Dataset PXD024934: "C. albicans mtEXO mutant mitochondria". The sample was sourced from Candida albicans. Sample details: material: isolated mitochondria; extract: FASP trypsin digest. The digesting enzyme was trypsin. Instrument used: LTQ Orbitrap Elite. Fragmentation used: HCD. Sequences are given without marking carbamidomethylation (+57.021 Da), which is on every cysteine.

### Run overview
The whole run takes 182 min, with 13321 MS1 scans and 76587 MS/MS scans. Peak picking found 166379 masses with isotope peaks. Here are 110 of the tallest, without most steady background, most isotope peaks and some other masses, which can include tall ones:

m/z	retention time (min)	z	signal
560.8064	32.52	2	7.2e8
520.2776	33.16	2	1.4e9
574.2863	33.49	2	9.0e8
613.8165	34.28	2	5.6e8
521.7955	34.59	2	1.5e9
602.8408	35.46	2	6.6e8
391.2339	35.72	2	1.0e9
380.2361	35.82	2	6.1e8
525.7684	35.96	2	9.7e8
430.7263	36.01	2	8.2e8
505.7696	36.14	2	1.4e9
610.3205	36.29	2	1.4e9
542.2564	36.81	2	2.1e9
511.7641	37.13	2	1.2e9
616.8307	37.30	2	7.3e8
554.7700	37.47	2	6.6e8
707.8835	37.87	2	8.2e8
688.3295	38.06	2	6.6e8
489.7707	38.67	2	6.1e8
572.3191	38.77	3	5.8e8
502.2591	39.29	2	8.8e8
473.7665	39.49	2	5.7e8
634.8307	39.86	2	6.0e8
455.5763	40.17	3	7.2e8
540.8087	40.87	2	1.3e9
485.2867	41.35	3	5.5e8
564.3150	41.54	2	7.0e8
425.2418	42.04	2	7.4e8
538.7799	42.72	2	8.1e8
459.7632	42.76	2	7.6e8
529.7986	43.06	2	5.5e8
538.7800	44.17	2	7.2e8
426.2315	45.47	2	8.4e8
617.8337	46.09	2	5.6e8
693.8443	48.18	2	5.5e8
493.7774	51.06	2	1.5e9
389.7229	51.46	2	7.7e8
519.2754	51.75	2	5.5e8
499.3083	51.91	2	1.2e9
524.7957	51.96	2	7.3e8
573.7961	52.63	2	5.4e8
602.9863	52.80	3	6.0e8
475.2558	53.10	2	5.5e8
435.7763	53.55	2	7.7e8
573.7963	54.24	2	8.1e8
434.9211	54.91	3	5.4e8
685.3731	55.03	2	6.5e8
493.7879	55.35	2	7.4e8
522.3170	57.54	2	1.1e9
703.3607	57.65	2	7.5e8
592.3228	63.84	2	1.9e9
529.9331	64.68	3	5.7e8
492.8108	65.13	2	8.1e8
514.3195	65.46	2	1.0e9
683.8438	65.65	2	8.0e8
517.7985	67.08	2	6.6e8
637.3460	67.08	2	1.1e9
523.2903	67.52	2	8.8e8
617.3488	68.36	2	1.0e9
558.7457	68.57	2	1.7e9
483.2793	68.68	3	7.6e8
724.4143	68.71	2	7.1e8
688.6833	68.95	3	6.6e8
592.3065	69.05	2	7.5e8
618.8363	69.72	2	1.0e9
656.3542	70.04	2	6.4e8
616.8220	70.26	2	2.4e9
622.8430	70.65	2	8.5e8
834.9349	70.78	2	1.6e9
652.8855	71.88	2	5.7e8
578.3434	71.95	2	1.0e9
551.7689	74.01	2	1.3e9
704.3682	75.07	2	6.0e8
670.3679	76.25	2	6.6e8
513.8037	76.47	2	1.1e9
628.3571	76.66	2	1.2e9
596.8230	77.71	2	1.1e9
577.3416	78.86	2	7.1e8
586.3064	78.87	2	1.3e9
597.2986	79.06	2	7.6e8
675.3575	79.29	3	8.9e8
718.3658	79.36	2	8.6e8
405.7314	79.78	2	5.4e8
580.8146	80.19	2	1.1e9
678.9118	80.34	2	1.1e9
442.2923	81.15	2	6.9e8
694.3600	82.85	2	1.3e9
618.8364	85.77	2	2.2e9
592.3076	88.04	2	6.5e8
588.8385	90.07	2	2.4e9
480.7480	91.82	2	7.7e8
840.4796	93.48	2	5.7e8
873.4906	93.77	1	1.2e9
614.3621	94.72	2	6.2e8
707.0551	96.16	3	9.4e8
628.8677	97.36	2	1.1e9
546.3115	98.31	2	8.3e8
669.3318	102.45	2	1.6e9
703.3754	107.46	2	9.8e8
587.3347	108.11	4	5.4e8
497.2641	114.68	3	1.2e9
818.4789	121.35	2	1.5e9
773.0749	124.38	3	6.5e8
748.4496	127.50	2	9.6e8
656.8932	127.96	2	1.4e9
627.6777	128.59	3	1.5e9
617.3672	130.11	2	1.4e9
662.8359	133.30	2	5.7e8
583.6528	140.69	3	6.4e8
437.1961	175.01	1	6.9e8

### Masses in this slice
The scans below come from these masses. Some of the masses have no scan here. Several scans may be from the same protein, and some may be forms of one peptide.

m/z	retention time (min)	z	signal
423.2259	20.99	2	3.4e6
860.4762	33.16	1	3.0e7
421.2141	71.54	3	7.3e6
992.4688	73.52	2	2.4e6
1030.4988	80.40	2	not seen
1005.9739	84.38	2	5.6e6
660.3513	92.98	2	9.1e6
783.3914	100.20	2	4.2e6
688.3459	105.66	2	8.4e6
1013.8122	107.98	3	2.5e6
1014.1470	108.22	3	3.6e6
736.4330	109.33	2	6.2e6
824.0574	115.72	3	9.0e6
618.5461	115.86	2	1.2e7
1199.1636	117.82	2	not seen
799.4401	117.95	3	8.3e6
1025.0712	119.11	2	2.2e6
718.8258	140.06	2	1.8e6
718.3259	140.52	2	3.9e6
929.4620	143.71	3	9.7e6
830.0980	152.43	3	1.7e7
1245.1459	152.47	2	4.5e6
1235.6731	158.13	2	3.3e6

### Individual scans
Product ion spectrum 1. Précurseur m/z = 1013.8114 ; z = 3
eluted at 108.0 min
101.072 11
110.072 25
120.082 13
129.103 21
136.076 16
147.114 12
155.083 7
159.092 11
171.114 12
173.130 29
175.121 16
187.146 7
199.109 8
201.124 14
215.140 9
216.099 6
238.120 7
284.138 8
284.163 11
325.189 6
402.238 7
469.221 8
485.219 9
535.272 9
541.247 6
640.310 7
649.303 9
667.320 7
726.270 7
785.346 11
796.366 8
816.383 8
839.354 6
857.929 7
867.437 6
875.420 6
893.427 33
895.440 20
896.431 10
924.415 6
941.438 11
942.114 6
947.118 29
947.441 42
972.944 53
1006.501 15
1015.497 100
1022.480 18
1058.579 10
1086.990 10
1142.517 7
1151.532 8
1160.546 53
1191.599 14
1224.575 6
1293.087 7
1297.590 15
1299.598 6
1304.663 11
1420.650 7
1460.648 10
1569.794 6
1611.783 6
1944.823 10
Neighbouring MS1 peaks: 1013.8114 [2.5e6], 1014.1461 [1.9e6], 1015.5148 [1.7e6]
Likeliest peptide: TVPTGPWQEVPCVQYHPDLNGETQMR
Conf.: 90%
Other contenders: n/a
From: Amine oxidase (AMO2, Q59KV5)
Annotated peaks:
101.072  Imm-Q
110.072  Imm-H
136.076  Imm-Y
159.092  Imm-W
173.130  a2
175.121  y1
201.124  b2
469.221  GPWQ internal
485.219  PCVQ internal
535.272  y4
640.310  PWQEV internal
649.303  y11^2
667.320  PTGPWQ internal
785.346  PCVQYH internal
867.437  b8
924.415  y15^2
972.944  y16^2
1022.480  y17^2
1086.990  y18^2
1142.517  y10-18
1151.532  b20-17^2
1160.546  y10
1297.590  y11
1460.648  y12

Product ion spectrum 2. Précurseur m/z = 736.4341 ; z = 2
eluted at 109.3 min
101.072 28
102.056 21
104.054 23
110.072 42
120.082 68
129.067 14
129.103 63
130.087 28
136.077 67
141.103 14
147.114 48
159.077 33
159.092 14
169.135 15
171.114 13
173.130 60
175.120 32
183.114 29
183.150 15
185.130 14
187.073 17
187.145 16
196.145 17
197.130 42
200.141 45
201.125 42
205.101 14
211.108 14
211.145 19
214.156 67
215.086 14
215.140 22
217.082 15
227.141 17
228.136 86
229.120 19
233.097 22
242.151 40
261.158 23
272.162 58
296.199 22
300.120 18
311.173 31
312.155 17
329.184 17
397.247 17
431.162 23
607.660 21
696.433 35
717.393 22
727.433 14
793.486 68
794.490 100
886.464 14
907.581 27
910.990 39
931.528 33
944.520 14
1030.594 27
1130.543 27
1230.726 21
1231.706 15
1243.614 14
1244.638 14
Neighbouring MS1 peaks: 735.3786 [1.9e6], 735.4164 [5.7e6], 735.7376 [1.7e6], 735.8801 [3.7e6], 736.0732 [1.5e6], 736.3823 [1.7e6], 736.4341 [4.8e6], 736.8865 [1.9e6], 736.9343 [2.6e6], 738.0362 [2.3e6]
Likeliest peptide: QLSIVTLTNQLNK
Conf.: 99%
Other contenders: n/a
From: Cic1p (CIC1, A0A1D8PPJ1)
Annotated peaks:
101.072  a1
129.103  y1-18
130.087  y1-17
147.114  y1
214.156  a2
242.151  b2
261.158  y2
311.173  b3-18
312.155  b3-17
329.184  b3
717.393  y6
727.433  p-18^2
931.528  y8
1030.594  y9
1230.726  y11

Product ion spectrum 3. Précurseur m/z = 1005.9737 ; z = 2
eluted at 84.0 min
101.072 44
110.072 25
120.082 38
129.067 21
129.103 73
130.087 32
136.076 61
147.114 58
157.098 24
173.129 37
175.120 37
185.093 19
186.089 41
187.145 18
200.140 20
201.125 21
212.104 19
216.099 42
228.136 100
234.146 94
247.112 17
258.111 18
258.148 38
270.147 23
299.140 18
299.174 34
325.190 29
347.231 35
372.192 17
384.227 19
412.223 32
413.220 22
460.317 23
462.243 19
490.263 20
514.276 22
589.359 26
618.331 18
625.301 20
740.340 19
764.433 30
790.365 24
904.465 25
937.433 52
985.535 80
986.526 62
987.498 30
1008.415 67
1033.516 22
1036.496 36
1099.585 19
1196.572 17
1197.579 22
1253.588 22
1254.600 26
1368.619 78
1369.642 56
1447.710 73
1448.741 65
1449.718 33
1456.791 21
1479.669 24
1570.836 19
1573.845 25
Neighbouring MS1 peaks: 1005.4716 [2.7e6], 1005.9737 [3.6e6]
Likeliest peptide: no reliable match

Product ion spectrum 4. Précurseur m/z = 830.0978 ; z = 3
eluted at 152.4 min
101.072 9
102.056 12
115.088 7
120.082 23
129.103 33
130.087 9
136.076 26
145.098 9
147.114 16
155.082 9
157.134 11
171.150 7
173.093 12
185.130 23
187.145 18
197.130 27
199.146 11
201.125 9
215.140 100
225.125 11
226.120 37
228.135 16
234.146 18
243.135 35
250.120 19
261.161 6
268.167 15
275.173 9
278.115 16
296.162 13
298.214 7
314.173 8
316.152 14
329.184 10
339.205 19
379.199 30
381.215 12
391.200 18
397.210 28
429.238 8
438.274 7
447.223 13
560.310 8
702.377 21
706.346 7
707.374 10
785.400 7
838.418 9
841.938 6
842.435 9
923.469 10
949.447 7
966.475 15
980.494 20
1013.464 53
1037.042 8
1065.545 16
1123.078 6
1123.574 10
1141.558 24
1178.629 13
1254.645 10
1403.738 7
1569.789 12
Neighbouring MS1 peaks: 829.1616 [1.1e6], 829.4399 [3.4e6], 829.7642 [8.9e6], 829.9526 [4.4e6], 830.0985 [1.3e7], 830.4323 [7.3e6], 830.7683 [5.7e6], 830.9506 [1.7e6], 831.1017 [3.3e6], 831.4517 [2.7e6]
Likeliest peptide: ELATINYLSDLIKPYNEEFSK via the M+1 peak
Conf.: 99%
Other contenders: n/a
From: 5'-deoxynucleotidase (CAALFM_CR03020CA, Q5A1X9)
Annotated peaks:
102.056  a1
120.082  Imm-F
129.103  y1-18
130.087  y1-17
136.076  Imm-Y
145.098  AT-28 internal
147.114  y1
155.082  AT-18 internal
157.134  LA-28 internal
173.093  AT internal
185.130  LA internal
201.125  LS internal
215.140  a2
225.125  b2-18
228.135  IN internal
234.146  y2
243.135  b2
250.120  NY-28 internal
278.115  NY internal
296.162  b3-18
314.173  b3
316.152  LSD internal
329.184  TIN internal
381.215  y3
391.200  INY internal
397.210  b4-18
429.238  LSDL internal
785.400  y13^2
841.938  y14^2
842.435  y14^2 13C
923.469  y15^2
980.494  y16^2
1013.464  y8
1037.042  y17^2
1123.078  y19^2
1123.574  y19^2 13C
1141.558  y9
1254.645  y10
1569.789  y13

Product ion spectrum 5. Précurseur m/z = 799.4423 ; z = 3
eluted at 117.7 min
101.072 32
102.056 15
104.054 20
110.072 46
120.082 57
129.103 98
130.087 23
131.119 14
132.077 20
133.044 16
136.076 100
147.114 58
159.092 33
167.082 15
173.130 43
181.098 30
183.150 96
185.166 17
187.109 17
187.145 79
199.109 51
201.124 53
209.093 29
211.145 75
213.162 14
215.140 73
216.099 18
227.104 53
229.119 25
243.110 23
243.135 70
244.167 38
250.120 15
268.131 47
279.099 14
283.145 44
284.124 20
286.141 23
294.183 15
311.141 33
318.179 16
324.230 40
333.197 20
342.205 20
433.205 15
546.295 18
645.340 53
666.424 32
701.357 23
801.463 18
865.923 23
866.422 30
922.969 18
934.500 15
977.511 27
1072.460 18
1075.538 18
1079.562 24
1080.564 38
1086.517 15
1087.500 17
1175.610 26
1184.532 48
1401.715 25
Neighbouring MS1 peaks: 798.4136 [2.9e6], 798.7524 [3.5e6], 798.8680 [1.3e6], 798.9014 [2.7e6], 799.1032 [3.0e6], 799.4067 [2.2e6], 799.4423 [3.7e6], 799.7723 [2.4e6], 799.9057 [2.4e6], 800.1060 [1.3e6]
Likeliest peptide: DVKPLLISQPEGPSFQIIDGNK via the M+1 peak
Conf.: 90%
Other contenders: n/a
From: Amine oxidase (AMO2, Q59KV5)
Annotated peaks:
101.072  Imm-Q
102.056  Imm-E
120.082  Imm-F
129.103  y1-18
130.087  y1-17
147.114  y1
187.109  a2
318.179  y3
433.205  y4
546.295  y5
666.424  b6
701.357  y13^2
934.500  y8
1175.610  y11
1401.715  y13

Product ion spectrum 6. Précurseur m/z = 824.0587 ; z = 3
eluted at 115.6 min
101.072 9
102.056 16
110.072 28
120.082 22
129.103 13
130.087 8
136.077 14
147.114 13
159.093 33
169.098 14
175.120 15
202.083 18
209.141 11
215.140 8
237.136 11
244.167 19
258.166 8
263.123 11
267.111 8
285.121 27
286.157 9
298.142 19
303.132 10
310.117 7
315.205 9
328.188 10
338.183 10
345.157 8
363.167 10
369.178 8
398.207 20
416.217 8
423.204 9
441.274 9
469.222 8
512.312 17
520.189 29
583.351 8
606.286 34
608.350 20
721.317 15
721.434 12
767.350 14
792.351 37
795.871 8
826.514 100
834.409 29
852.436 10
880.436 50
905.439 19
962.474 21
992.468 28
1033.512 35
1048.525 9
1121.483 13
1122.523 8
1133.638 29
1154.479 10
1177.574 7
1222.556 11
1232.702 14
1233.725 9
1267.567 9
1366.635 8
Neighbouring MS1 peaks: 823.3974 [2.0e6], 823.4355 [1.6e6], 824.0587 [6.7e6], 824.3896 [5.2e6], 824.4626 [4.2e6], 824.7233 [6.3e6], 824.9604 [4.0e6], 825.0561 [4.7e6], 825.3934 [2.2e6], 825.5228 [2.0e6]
Likeliest peptide: TGWLDHGIPAEATESIADHMYR
Conf.: 99%
Other contenders: n/a
From: 5'-deoxynucleotidase (CAALFM_CR03020CA, Q5A1X9)
Annotated peaks:
102.056  Imm-E
110.072  Imm-H
136.077  Imm-Y
159.093  Imm-W
175.120  y1
298.142  PAE internal
310.117  DHG internal
338.183  y2
345.157  b3
369.178  PAEA internal
423.204  LDHG internal
469.222  y3
606.286  y4
721.317  y5
767.350  b7
792.351  y6
795.871  y14^2
852.436  a8
880.436  b8
905.439  y7
992.468  y8
1048.525  b10
1177.574  b11
1222.556  y10
Another precursor seems to contribute: NSTLVGQNIIGYLQK/2 at m/z 824.46, with y1 147.114, b2 202.083, b3 303.132, b4 416.217, y10 1133.638, y11 1232.702

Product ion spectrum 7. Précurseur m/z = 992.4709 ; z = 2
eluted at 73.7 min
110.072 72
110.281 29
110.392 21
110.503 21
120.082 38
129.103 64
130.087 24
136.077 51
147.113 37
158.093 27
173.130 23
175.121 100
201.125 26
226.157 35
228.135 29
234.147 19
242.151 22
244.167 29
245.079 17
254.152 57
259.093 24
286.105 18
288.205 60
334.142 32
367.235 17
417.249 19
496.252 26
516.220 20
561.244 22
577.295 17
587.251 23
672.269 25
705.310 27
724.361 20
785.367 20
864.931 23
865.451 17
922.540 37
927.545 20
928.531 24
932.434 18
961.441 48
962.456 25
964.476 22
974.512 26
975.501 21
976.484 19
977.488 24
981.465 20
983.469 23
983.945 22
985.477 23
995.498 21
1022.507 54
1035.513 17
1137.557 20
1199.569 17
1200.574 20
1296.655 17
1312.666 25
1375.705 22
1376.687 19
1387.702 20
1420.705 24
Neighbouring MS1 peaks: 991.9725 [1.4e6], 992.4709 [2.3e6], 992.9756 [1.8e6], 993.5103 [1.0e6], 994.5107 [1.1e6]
Likeliest peptide: YQDHQLFAAGEFTNQSK
Conf.: 99%
Other contenders: n/a
From: Amine oxidase (AMO2, Q59KV5)
Annotated peaks:
110.072  Imm-H
120.082  Imm-F
129.103  y1-18
130.087  y1-17
136.077  Imm-Y
147.113  y1
234.147  y2
334.142  GEF internal
577.295  y5
672.269  b5
724.361  y6
785.367  b6
932.434  b7
981.465  y9
983.469  p-18^2
983.945  p-17^2
1199.569  y11
1200.574  y11 13C
1312.666  y12

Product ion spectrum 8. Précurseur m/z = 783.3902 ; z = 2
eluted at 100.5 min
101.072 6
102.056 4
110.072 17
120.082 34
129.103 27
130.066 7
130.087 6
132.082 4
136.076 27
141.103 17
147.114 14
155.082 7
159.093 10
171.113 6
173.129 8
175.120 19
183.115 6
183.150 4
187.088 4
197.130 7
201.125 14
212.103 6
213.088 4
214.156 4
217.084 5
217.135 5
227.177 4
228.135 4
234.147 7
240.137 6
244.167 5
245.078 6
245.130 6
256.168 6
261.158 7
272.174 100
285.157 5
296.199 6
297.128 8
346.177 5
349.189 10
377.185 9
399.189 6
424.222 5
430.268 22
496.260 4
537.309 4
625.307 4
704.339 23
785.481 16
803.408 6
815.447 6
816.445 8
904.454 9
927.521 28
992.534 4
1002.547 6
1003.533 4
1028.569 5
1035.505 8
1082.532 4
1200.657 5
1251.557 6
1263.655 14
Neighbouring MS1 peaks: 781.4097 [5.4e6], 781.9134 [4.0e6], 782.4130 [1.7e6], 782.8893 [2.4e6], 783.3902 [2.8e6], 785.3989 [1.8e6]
Likeliest peptide: ISLSEMTVPYGDPR via the M+1 peak
Conf.: 99%
Other contenders: n/a
From: Amine oxidase (AMO2, Q59KV5)
Annotated peaks:
102.056  Imm-E
136.076  Imm-Y
173.129  a2
175.120  y1
183.115  b2-18
201.125  b2
272.174  y2
296.199  b3-18
704.339  y6
803.408  y7
904.454  y8
1035.505  y9

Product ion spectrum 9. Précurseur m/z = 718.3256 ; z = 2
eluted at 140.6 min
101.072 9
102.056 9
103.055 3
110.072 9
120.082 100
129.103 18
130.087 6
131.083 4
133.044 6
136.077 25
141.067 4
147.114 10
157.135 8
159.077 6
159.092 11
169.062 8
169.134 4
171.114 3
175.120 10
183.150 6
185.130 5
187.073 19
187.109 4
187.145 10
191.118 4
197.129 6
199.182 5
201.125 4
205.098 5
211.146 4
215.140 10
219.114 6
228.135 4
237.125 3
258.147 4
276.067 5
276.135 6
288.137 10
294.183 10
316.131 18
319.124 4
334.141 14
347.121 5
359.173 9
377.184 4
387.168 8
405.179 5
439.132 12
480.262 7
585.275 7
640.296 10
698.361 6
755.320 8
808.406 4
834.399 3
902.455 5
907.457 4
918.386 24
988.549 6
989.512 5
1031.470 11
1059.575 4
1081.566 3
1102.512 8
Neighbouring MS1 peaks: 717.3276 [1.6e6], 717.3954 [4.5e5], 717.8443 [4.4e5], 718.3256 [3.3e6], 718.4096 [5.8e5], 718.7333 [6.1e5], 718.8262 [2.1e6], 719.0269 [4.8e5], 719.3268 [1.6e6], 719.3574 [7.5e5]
Likeliest peptide: EGFAIYDCWFK
Conf.: 99%
Other contenders: n/a
From: Amine oxidase (AMO2, Q59KV5)
Annotated peaks:
102.056  a1
120.082  Imm-F
129.103  y1-18
130.087  y1-17
133.044  Imm-C(cam)
136.077  Imm-Y
147.114  y1
157.135  AI-28 internal
159.077  a2
159.092  Imm-W
169.062  b2-18
185.130  AI internal
187.073  b2
191.118  FA-28 internal
205.098  GF internal
219.114  FA internal
276.067  DC internal
276.135  GFA internal
294.183  y2
316.131  b3-18
319.124  CW-28 internal
334.141  b3
347.121  CW internal
377.184  a4
387.168  b4-18
405.179  b4
439.132  YDC internal
480.262  y3
640.296  y4
755.320  y5
918.386  y6
1031.470  y7
1102.512  y8

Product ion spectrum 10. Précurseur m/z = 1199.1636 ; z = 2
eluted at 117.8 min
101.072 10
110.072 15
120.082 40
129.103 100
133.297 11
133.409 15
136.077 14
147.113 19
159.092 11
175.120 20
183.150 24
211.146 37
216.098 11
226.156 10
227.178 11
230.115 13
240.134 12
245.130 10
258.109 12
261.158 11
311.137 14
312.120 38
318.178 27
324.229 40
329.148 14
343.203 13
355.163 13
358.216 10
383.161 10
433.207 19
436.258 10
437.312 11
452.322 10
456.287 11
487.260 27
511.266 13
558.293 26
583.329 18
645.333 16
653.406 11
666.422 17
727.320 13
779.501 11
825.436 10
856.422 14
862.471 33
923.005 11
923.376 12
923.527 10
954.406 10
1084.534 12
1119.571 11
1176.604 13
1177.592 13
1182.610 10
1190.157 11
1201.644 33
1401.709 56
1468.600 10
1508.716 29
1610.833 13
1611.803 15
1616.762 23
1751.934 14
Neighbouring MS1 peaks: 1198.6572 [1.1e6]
Likeliest peptide: DVKPLLISQPEGPSFQIIDGNK via the M+2 peak
Conf.: 80%
Other contenders: n/a
From: Amine oxidase (AMO2, Q59KV5), if the peptide is right
Annotated peaks:
101.072  Imm-Q
120.082  Imm-F
129.103  y1-18
147.113  y1
261.158  y2
318.178  y3
324.229  PLL internal
343.203  b3
355.163  QPE internal
433.207  y4
437.312  PLLI internal
666.422  b6
779.501  b7
1401.709  y13

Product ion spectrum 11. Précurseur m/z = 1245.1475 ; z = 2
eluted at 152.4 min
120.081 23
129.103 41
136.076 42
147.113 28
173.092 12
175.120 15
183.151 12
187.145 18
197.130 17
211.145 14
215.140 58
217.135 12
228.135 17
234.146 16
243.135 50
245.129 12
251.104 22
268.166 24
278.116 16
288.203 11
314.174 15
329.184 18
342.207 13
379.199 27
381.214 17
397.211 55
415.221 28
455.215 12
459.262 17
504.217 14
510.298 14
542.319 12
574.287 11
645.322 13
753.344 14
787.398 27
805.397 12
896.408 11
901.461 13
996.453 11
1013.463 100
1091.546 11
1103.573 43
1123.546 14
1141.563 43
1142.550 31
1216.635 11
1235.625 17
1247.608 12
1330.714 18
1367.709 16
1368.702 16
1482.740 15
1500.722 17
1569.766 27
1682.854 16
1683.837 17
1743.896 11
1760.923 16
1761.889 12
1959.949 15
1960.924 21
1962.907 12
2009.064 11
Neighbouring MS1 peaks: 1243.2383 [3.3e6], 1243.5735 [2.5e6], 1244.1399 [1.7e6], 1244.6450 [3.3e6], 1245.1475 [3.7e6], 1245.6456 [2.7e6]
Likeliest peptide: ELATINYLSDLIKPYNEEFSK via the M+2 peak
Conf.: 99%
Other contenders: n/a
From: 5'-deoxynucleotidase (CAALFM_CR03020CA, Q5A1X9)
Annotated peaks:
120.081  Imm-F
129.103  y1-18
136.076  Imm-Y
147.113  y1
173.092  AT internal
215.140  a2
228.135  IN internal
234.146  y2
243.135  b2
278.116  NY internal
314.174  b3
329.184  TIN internal
381.214  y3
397.211  b4-18
415.221  b4
510.298  b5-18
753.344  y6
787.398  b7-18
805.397  b7
901.461  b8-17
1013.463  y8
1123.546  y9-18
1141.563  y9
1235.625  p-17^2
1367.709  y11
1368.702  y11 13C
1482.740  y12
1569.766  y13
1682.854  y14
1959.949  y16

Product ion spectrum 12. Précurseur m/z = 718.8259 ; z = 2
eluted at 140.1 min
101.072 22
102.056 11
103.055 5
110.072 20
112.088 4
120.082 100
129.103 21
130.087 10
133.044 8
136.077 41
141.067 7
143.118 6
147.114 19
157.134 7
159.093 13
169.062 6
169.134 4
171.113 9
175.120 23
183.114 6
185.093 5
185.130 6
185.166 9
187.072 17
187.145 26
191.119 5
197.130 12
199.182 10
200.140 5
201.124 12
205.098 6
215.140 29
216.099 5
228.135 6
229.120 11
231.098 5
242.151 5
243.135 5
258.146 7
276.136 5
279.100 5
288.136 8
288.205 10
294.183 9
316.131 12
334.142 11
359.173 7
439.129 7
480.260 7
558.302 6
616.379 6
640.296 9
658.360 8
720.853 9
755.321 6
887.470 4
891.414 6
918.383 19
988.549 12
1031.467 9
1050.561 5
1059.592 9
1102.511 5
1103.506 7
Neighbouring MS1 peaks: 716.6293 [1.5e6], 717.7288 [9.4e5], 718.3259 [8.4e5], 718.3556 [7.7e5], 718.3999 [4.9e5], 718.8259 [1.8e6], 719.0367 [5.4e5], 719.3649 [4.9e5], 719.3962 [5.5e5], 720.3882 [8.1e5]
Likeliest peptide: EGFAIYDCWFK via the M+1 peak
Conf.: 99%
Other contenders: n/a
From: Amine oxidase (AMO2, Q59KV5)
Annotated peaks:
102.056  a1
120.082  Imm-F
129.103  y1-18
130.087  y1-17
133.044  Imm-C(cam)
136.077  Imm-Y
147.114  y1
157.134  AI-28 internal
159.093  Imm-W
169.062  b2-18
185.130  AI internal
187.072  b2
205.098  GF internal
276.136  GFA internal
279.100  YD internal
294.183  y2
316.131  b3-18
334.142  b3
439.129  YDC internal
480.260  y3
640.296  y4
755.321  y5
918.383  y6
1031.467  y7
1102.511  y8
1103.506  y8 13C

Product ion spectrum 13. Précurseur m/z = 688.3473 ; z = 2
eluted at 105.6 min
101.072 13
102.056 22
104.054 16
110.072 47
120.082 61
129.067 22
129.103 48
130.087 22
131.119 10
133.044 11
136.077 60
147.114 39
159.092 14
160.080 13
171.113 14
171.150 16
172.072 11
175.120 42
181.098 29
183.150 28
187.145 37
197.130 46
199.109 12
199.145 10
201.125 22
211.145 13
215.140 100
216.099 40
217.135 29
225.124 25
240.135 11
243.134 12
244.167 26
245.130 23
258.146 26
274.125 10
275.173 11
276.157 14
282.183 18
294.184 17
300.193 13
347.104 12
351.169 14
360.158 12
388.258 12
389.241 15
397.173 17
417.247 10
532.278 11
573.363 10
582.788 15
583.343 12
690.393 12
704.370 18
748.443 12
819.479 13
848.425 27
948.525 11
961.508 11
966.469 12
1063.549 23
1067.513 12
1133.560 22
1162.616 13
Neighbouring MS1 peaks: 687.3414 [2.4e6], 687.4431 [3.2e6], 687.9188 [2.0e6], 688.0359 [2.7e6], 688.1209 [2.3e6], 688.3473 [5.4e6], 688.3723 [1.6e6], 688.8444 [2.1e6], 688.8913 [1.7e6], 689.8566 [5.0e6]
Likeliest peptide: EIGDLCDALLEK
Conf.: 99%
Other contenders: n/a
From: 5'-deoxynucleotidase (CAALFM_CR03020CA, Q5A1X9)
Annotated peaks:
102.056  a1
129.103  y1-18
130.087  y1-17
133.044  Imm-C(cam)
147.114  y1
215.140  a2
225.124  b2-18
243.134  b2
258.146  y2-18
276.157  y2
347.104  CDA internal
389.241  y3
397.173  b4-18
573.363  y5
848.425  y7
961.508  y8
1133.560  y10

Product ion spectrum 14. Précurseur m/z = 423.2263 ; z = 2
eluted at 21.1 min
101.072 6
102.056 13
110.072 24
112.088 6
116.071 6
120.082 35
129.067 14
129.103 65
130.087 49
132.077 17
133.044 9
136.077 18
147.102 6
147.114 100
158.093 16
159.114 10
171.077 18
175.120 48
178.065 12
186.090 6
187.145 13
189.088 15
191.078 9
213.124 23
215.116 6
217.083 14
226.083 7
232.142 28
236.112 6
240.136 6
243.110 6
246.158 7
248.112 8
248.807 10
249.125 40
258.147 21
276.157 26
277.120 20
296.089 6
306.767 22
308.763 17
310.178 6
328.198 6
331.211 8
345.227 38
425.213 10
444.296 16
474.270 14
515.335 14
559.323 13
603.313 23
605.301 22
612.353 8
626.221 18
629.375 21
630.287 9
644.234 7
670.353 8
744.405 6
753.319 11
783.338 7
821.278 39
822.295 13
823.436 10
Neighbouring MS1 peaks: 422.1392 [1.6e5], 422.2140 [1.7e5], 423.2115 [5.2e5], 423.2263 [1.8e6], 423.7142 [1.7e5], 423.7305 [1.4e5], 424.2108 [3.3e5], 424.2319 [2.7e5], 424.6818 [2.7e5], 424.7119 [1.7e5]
Likeliest peptide: TDNAVVAR
Conf.: 90%
Other contenders: n/a
From: Amine oxidase (AMO2, Q59KV5)
Annotated peaks:
112.088  Imm-R-17
158.093  y1-17
175.120  y1
189.088  a2
217.083  b2
246.158  y2
328.198  y3-17
345.227  y3
444.296  y4
515.335  y5
612.353  y6-17
629.375  y6
744.405  y7

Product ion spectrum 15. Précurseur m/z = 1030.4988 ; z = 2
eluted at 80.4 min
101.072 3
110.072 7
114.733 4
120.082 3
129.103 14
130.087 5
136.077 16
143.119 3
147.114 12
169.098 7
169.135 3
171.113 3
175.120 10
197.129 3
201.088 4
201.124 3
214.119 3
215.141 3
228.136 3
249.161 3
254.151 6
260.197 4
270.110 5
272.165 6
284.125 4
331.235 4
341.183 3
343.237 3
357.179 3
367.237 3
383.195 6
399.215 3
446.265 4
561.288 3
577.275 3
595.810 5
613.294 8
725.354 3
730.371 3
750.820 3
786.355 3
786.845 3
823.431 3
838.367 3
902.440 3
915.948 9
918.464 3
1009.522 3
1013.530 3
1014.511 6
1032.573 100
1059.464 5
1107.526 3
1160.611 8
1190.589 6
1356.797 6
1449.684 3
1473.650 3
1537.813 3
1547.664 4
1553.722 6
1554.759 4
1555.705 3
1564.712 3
Likeliest peptide: IDPAVDGHMNSVVYDDAIK via the M+1 peak
Conf.: 50%
Other contenders: IDPAVDGHMN[+0.9840]SVVYDDAIK [35%]
Either deamidation, or the instrument picked a heavier isotope.
From: Amine oxidase (AMO2, Q59KV5)
Annotated peaks, assuming the first:
110.072  Imm-H
129.103  y1-18
130.087  y1-17
136.077  Imm-Y
147.114  y1
201.124  a2
260.197  y2
331.235  y3
446.265  y4
561.288  y5
823.431  y7
915.948  y17^2
1009.522  y9

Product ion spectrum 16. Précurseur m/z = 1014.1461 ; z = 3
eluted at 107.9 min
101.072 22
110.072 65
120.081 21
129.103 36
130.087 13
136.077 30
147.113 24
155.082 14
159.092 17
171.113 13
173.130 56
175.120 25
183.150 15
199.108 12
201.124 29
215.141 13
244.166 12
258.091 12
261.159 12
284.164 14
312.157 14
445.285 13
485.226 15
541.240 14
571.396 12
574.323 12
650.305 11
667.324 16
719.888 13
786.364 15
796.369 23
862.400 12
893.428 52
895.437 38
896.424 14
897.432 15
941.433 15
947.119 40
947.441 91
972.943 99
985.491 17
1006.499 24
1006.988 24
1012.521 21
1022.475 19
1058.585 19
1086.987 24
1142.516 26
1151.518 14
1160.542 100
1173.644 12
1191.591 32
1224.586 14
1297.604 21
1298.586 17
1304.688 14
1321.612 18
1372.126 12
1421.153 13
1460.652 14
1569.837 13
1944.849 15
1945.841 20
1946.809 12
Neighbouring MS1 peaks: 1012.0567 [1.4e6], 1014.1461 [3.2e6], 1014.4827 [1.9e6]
Compared with scan 1, the neutral mass is about 1.00 Da heavier. Shared peaks include scan 1's b2, y1, y10, y11, y12, y16^2, y17^2 and y18^2.
Likeliest peptide: TVPTGPWQ[+0.9840]EVPCVQYHPDLNGETQMR
Conf.: 60%
Other contenders: TVPTGPWQEVPCVQYHPDLNGETQMR via the M+1 peak [25%]
Either deamidation, or the instrument picked a heavier isotope.
From: Amine oxidase (AMO2, Q59KV5)
Annotated peaks, assuming the first:
101.072  Imm-Q
110.072  Imm-H
136.077  Imm-Y
159.092  Imm-W
173.130  a2
175.120  y1
201.124  b2
786.364  y13-17^2
947.441  y24^3
972.943  y16^2
1022.475  y17^2
1086.987  y18^2
1142.516  y10-18
1151.518  y19^2
1160.542  y10
1297.604  y11
1321.612  y22^2
1372.126  y23^2
1460.652  y12
1944.849  y16
1945.841  y16 13C

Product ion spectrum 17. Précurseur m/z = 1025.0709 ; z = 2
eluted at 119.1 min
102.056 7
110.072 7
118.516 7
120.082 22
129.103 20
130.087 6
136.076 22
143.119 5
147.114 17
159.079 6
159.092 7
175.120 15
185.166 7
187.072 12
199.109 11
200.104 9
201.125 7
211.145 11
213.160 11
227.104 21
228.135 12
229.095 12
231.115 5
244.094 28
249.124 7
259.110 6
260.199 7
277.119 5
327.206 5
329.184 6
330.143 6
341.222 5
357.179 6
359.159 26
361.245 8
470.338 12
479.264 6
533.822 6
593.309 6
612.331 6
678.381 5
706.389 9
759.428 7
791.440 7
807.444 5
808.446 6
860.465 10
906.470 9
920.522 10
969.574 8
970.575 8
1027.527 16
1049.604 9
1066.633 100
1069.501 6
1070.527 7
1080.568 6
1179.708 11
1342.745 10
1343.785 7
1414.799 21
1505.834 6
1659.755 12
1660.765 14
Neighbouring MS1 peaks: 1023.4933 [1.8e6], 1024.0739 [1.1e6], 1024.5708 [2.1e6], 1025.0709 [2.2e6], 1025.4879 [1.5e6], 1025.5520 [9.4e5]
Likeliest peptide: VLNNTYYLPPIGNNITIK via the M+2 peak
Conf.: 95%
Other contenders: n/a
From: Cic1p (CIC1, A0A1D8PPJ1)
Annotated peaks:
129.103  y1-18
130.087  y1-17
136.076  Imm-Y
147.114  y1
185.166  a2
213.160  b2
260.199  y2
327.206  b3
329.184  NIT internal
330.143  NNT internal
361.245  y3
479.264  PPIGN internal
533.822  y10^2
593.309  PPIGNN internal
759.428  y7
969.574  y9
970.575  y9 13C
1049.604  y10-17
1066.633  y10
1179.708  y11
1505.834  y13

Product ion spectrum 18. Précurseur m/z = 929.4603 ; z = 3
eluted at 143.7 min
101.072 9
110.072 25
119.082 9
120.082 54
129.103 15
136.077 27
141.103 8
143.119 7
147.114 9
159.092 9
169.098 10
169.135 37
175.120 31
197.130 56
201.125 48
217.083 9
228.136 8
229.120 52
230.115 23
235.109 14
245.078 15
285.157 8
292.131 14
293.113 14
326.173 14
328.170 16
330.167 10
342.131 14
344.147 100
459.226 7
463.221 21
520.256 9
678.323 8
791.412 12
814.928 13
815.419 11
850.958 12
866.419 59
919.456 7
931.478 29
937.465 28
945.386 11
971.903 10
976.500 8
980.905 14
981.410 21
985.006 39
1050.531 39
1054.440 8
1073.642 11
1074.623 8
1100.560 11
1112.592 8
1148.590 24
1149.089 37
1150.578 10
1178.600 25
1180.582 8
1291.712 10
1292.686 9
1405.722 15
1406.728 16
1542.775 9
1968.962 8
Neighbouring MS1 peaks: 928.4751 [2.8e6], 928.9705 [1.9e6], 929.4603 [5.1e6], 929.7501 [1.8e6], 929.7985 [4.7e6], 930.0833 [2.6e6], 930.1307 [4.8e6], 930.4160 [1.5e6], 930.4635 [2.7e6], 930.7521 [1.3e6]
Likeliest peptide: VEDFPVMPVETHNIQLAPANFFDR
Conf.: 90%
Other contenders: n/a
From: Amine oxidase (AMO2, Q59KV5)
Annotated peaks:
101.072  Imm-Q
110.072  Imm-H
120.082  Imm-F
141.103  AP-28 internal
169.098  AP internal
169.135  PV-28 internal
175.120  y1
197.130  PV internal
201.125  a2
217.083  ED-28 internal
228.136  NI internal
229.120  b2
245.078  ED internal
326.173  PVE internal
328.170  PVM internal
330.167  VET internal
344.147  b3
459.226  DFPV internal
678.323  PVETHN internal
866.419  y7
919.456  y8-18
937.465  y8
976.500  y17-17^2
985.006  y17^2
1050.531  y9
1148.590  y20^2
1149.089  y20^2 13C
1178.600  y10
1405.722  y12
1406.728  y12 13C
1542.775  y13

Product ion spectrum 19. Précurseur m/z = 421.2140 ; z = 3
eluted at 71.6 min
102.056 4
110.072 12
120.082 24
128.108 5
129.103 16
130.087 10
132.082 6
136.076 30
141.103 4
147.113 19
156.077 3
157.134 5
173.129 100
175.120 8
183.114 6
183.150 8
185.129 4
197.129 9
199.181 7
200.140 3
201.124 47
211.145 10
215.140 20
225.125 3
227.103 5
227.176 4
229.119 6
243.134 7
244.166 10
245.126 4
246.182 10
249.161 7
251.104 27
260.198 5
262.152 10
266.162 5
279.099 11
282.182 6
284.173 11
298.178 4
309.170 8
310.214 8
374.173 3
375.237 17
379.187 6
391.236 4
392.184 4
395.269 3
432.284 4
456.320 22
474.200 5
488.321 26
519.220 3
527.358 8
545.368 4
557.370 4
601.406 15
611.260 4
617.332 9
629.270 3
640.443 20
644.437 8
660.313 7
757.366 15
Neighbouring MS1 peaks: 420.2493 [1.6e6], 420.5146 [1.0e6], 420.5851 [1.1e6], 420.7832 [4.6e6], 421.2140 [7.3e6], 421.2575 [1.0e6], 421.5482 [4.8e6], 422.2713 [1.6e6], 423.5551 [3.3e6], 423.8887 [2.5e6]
Likeliest peptide: IDYLPGGFDHK
Conf.: 99%
Other contenders: n/a
From: Amine oxidase (AMO2, Q59KV5)
Annotated peaks:
110.072  Imm-H
120.082  Imm-F
129.103  y1-18
130.087  y1-17
136.076  Imm-Y
147.113  y1
201.124  a2
229.119  b2
266.162  y2-18
284.173  y2
374.173  b3-18
379.187  y7^2
392.184  b3
474.200  PGGFD internal
611.260  PGGFDH internal
660.313  y6
757.366  y7

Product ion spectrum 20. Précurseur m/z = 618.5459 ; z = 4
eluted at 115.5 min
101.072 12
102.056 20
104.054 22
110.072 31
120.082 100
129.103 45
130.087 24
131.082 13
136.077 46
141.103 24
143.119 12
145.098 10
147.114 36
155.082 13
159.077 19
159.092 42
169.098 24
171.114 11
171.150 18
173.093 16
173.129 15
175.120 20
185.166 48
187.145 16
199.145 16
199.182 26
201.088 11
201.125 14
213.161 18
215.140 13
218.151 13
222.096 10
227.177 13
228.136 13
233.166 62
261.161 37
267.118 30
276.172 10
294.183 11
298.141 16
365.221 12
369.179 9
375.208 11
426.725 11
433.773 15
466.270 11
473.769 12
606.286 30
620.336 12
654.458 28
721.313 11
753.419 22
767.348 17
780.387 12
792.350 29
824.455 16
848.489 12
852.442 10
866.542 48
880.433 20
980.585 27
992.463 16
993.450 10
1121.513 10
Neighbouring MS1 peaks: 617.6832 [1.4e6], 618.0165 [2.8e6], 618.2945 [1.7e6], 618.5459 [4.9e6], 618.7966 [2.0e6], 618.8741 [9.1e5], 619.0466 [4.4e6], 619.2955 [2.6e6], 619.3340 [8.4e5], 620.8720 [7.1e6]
Likeliest peptide: TGWLDHGIPAEATESIADHMYR via the M+1 peak
Conf.: 90%
Other contenders: n/a
From: 5'-deoxynucleotidase (CAALFM_CR03020CA, Q5A1X9)
Annotated peaks:
102.056  Imm-E
104.054  Imm-M
110.072  Imm-H
131.082  a2
136.077  Imm-Y
159.077  b2
159.092  Imm-W
175.120  y1
298.141  PAE internal
369.179  PAEA internal
606.286  y4
721.313  y5
767.348  b7
792.350  y6
852.442  a8
880.433  b8
992.463  y8
1121.513  y9

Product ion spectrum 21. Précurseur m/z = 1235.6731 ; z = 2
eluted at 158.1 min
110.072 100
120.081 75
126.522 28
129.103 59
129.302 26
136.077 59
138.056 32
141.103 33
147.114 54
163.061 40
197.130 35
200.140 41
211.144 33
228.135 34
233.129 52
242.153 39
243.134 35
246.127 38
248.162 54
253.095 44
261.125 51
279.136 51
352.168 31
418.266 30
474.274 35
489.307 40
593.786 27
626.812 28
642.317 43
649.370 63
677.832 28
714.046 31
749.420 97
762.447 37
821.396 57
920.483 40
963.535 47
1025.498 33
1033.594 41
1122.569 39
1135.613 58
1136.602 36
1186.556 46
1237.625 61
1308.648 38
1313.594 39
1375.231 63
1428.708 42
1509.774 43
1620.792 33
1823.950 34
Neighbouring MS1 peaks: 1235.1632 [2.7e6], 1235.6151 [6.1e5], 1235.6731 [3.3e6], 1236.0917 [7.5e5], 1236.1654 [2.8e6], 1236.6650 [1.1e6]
Likeliest peptide: IAIVHDIAECLVGDITPYAGITK via the M+1 peak
Conf.: 90%
Other contenders: n/a
From: 5'-deoxynucleotidase (CAALFM_CR03020CA, Q5A1X9)
Annotated peaks:
110.072  Imm-H
129.103  y1-18
136.077  Imm-Y
147.114  y1
242.153  AGI internal
248.162  y2
418.266  y4
489.307  y5
649.370  b6
749.420  y7
762.447  b7
963.535  y9
1122.569  b10
1135.613  y11

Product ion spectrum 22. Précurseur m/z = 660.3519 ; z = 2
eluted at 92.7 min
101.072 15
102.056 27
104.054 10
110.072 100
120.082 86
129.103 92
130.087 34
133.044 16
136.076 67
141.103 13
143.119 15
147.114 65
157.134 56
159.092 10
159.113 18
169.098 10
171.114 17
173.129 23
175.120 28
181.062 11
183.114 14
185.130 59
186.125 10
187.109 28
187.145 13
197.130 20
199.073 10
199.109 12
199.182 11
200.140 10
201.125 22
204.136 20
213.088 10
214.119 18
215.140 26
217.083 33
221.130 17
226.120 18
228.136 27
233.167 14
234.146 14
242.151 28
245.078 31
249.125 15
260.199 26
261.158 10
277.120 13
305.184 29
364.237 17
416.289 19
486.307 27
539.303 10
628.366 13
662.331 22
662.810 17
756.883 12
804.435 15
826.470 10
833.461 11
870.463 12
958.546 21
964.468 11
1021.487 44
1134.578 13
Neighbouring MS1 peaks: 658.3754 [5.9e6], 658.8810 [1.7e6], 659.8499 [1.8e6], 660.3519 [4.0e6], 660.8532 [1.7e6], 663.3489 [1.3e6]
Likeliest peptide: LALGCDCLGVIK via the M+1 peak
Conf.: 99%
Other contenders: n/a
From: Amine oxidase (AMO2, Q59KV5)
Annotated peaks:
129.103  y1-18
130.087  y1-17
133.044  Imm-C(cam)
147.114  y1
157.134  a2
185.130  b2
242.151  ALG internal
260.199  y2
416.289  y4
804.435  y7
964.468  y8
1021.487  y9
1134.578  y10

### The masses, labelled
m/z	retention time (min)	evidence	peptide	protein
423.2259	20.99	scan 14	TDNAVVAR	AMO2
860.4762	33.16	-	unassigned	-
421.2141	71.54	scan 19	IDYLPGGFDHK	AMO2
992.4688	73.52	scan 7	YQDHQLFAAGEFTNQSK	AMO2
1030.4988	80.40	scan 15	IDPAVDGHMNSVVYDDAIK via the M+1 peak (uncertain)	AMO2
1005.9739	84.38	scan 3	unassigned	-
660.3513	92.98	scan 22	LALGCDCLGVIK via the M+1 peak	AMO2
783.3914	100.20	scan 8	ISLSEMTVPYGDPR via the M+1 peak	AMO2
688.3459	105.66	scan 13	EIGDLCDALLEK	5'-deoxynucleotidase (Q5A1X9)
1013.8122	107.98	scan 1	TVPTGPWQEVPCVQYHPDLNGETQMR	AMO2
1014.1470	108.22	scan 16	TVPTGPWQ[+0.9840]EVPCVQYHPDLNGETQMR (uncertain)	AMO2
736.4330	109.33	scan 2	QLSIVTLTNQLNK	CIC1
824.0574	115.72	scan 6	TGWLDHGIPAEATESIADHMYR	5'-deoxynucleotidase (Q5A1X9)
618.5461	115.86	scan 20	TGWLDHGIPAEATESIADHMYR via the M+1 peak	5'-deoxynucleotidase (Q5A1X9)
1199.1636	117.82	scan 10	DVKPLLISQPEGPSFQIIDGNK via the M+2 peak (uncertain)	AMO2, if the peptide is right
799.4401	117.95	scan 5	DVKPLLISQPEGPSFQIIDGNK via the M+1 peak	AMO2
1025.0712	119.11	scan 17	VLNNTYYLPPIGNNITIK via the M+2 peak	CIC1
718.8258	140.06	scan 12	EGFAIYDCWFK via the M+1 peak	AMO2
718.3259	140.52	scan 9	EGFAIYDCWFK	AMO2
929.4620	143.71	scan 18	VEDFPVMPVETHNIQLAPANFFDR	AMO2
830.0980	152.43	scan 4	ELATINYLSDLIKPYNEEFSK via the M+1 peak	5'-deoxynucleotidase (Q5A1X9)
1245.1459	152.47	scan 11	ELATINYLSDLIKPYNEEFSK via the M+2 peak	5'-deoxynucleotidase (Q5A1X9)
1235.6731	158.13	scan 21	IAIVHDIAECLVGDITPYAGITK via the M+1 peak	5'-deoxynucleotidase (Q5A1X9)

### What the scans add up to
- Scans 1, 5, 7, 8, 9, 12, 14, 15, 16, 18, 19 and 22: 10 peptides of Amine oxidase (AMO2, Q59KV5). These scans cover residues 202-260, 276-286, 294-307, 330-341, 379-386, 459-477, 565-581 and 615-638 of its 671 residues. Scan 10 may belong here too.
- Scans 2 and 17: 2 peptides of Cic1p (CIC1, A0A1D8PPJ1). These scans cover residues 285-315 of its 365 residues.
- Scans 4, 6, 11, 13, 20 and 21: 4 peptides of 5'-deoxynucleotidase (CAALFM_CR03020CA, Q5A1X9). These scans cover residues 87-108, 128-150, 157-177 and 236-247 of its 260 residues.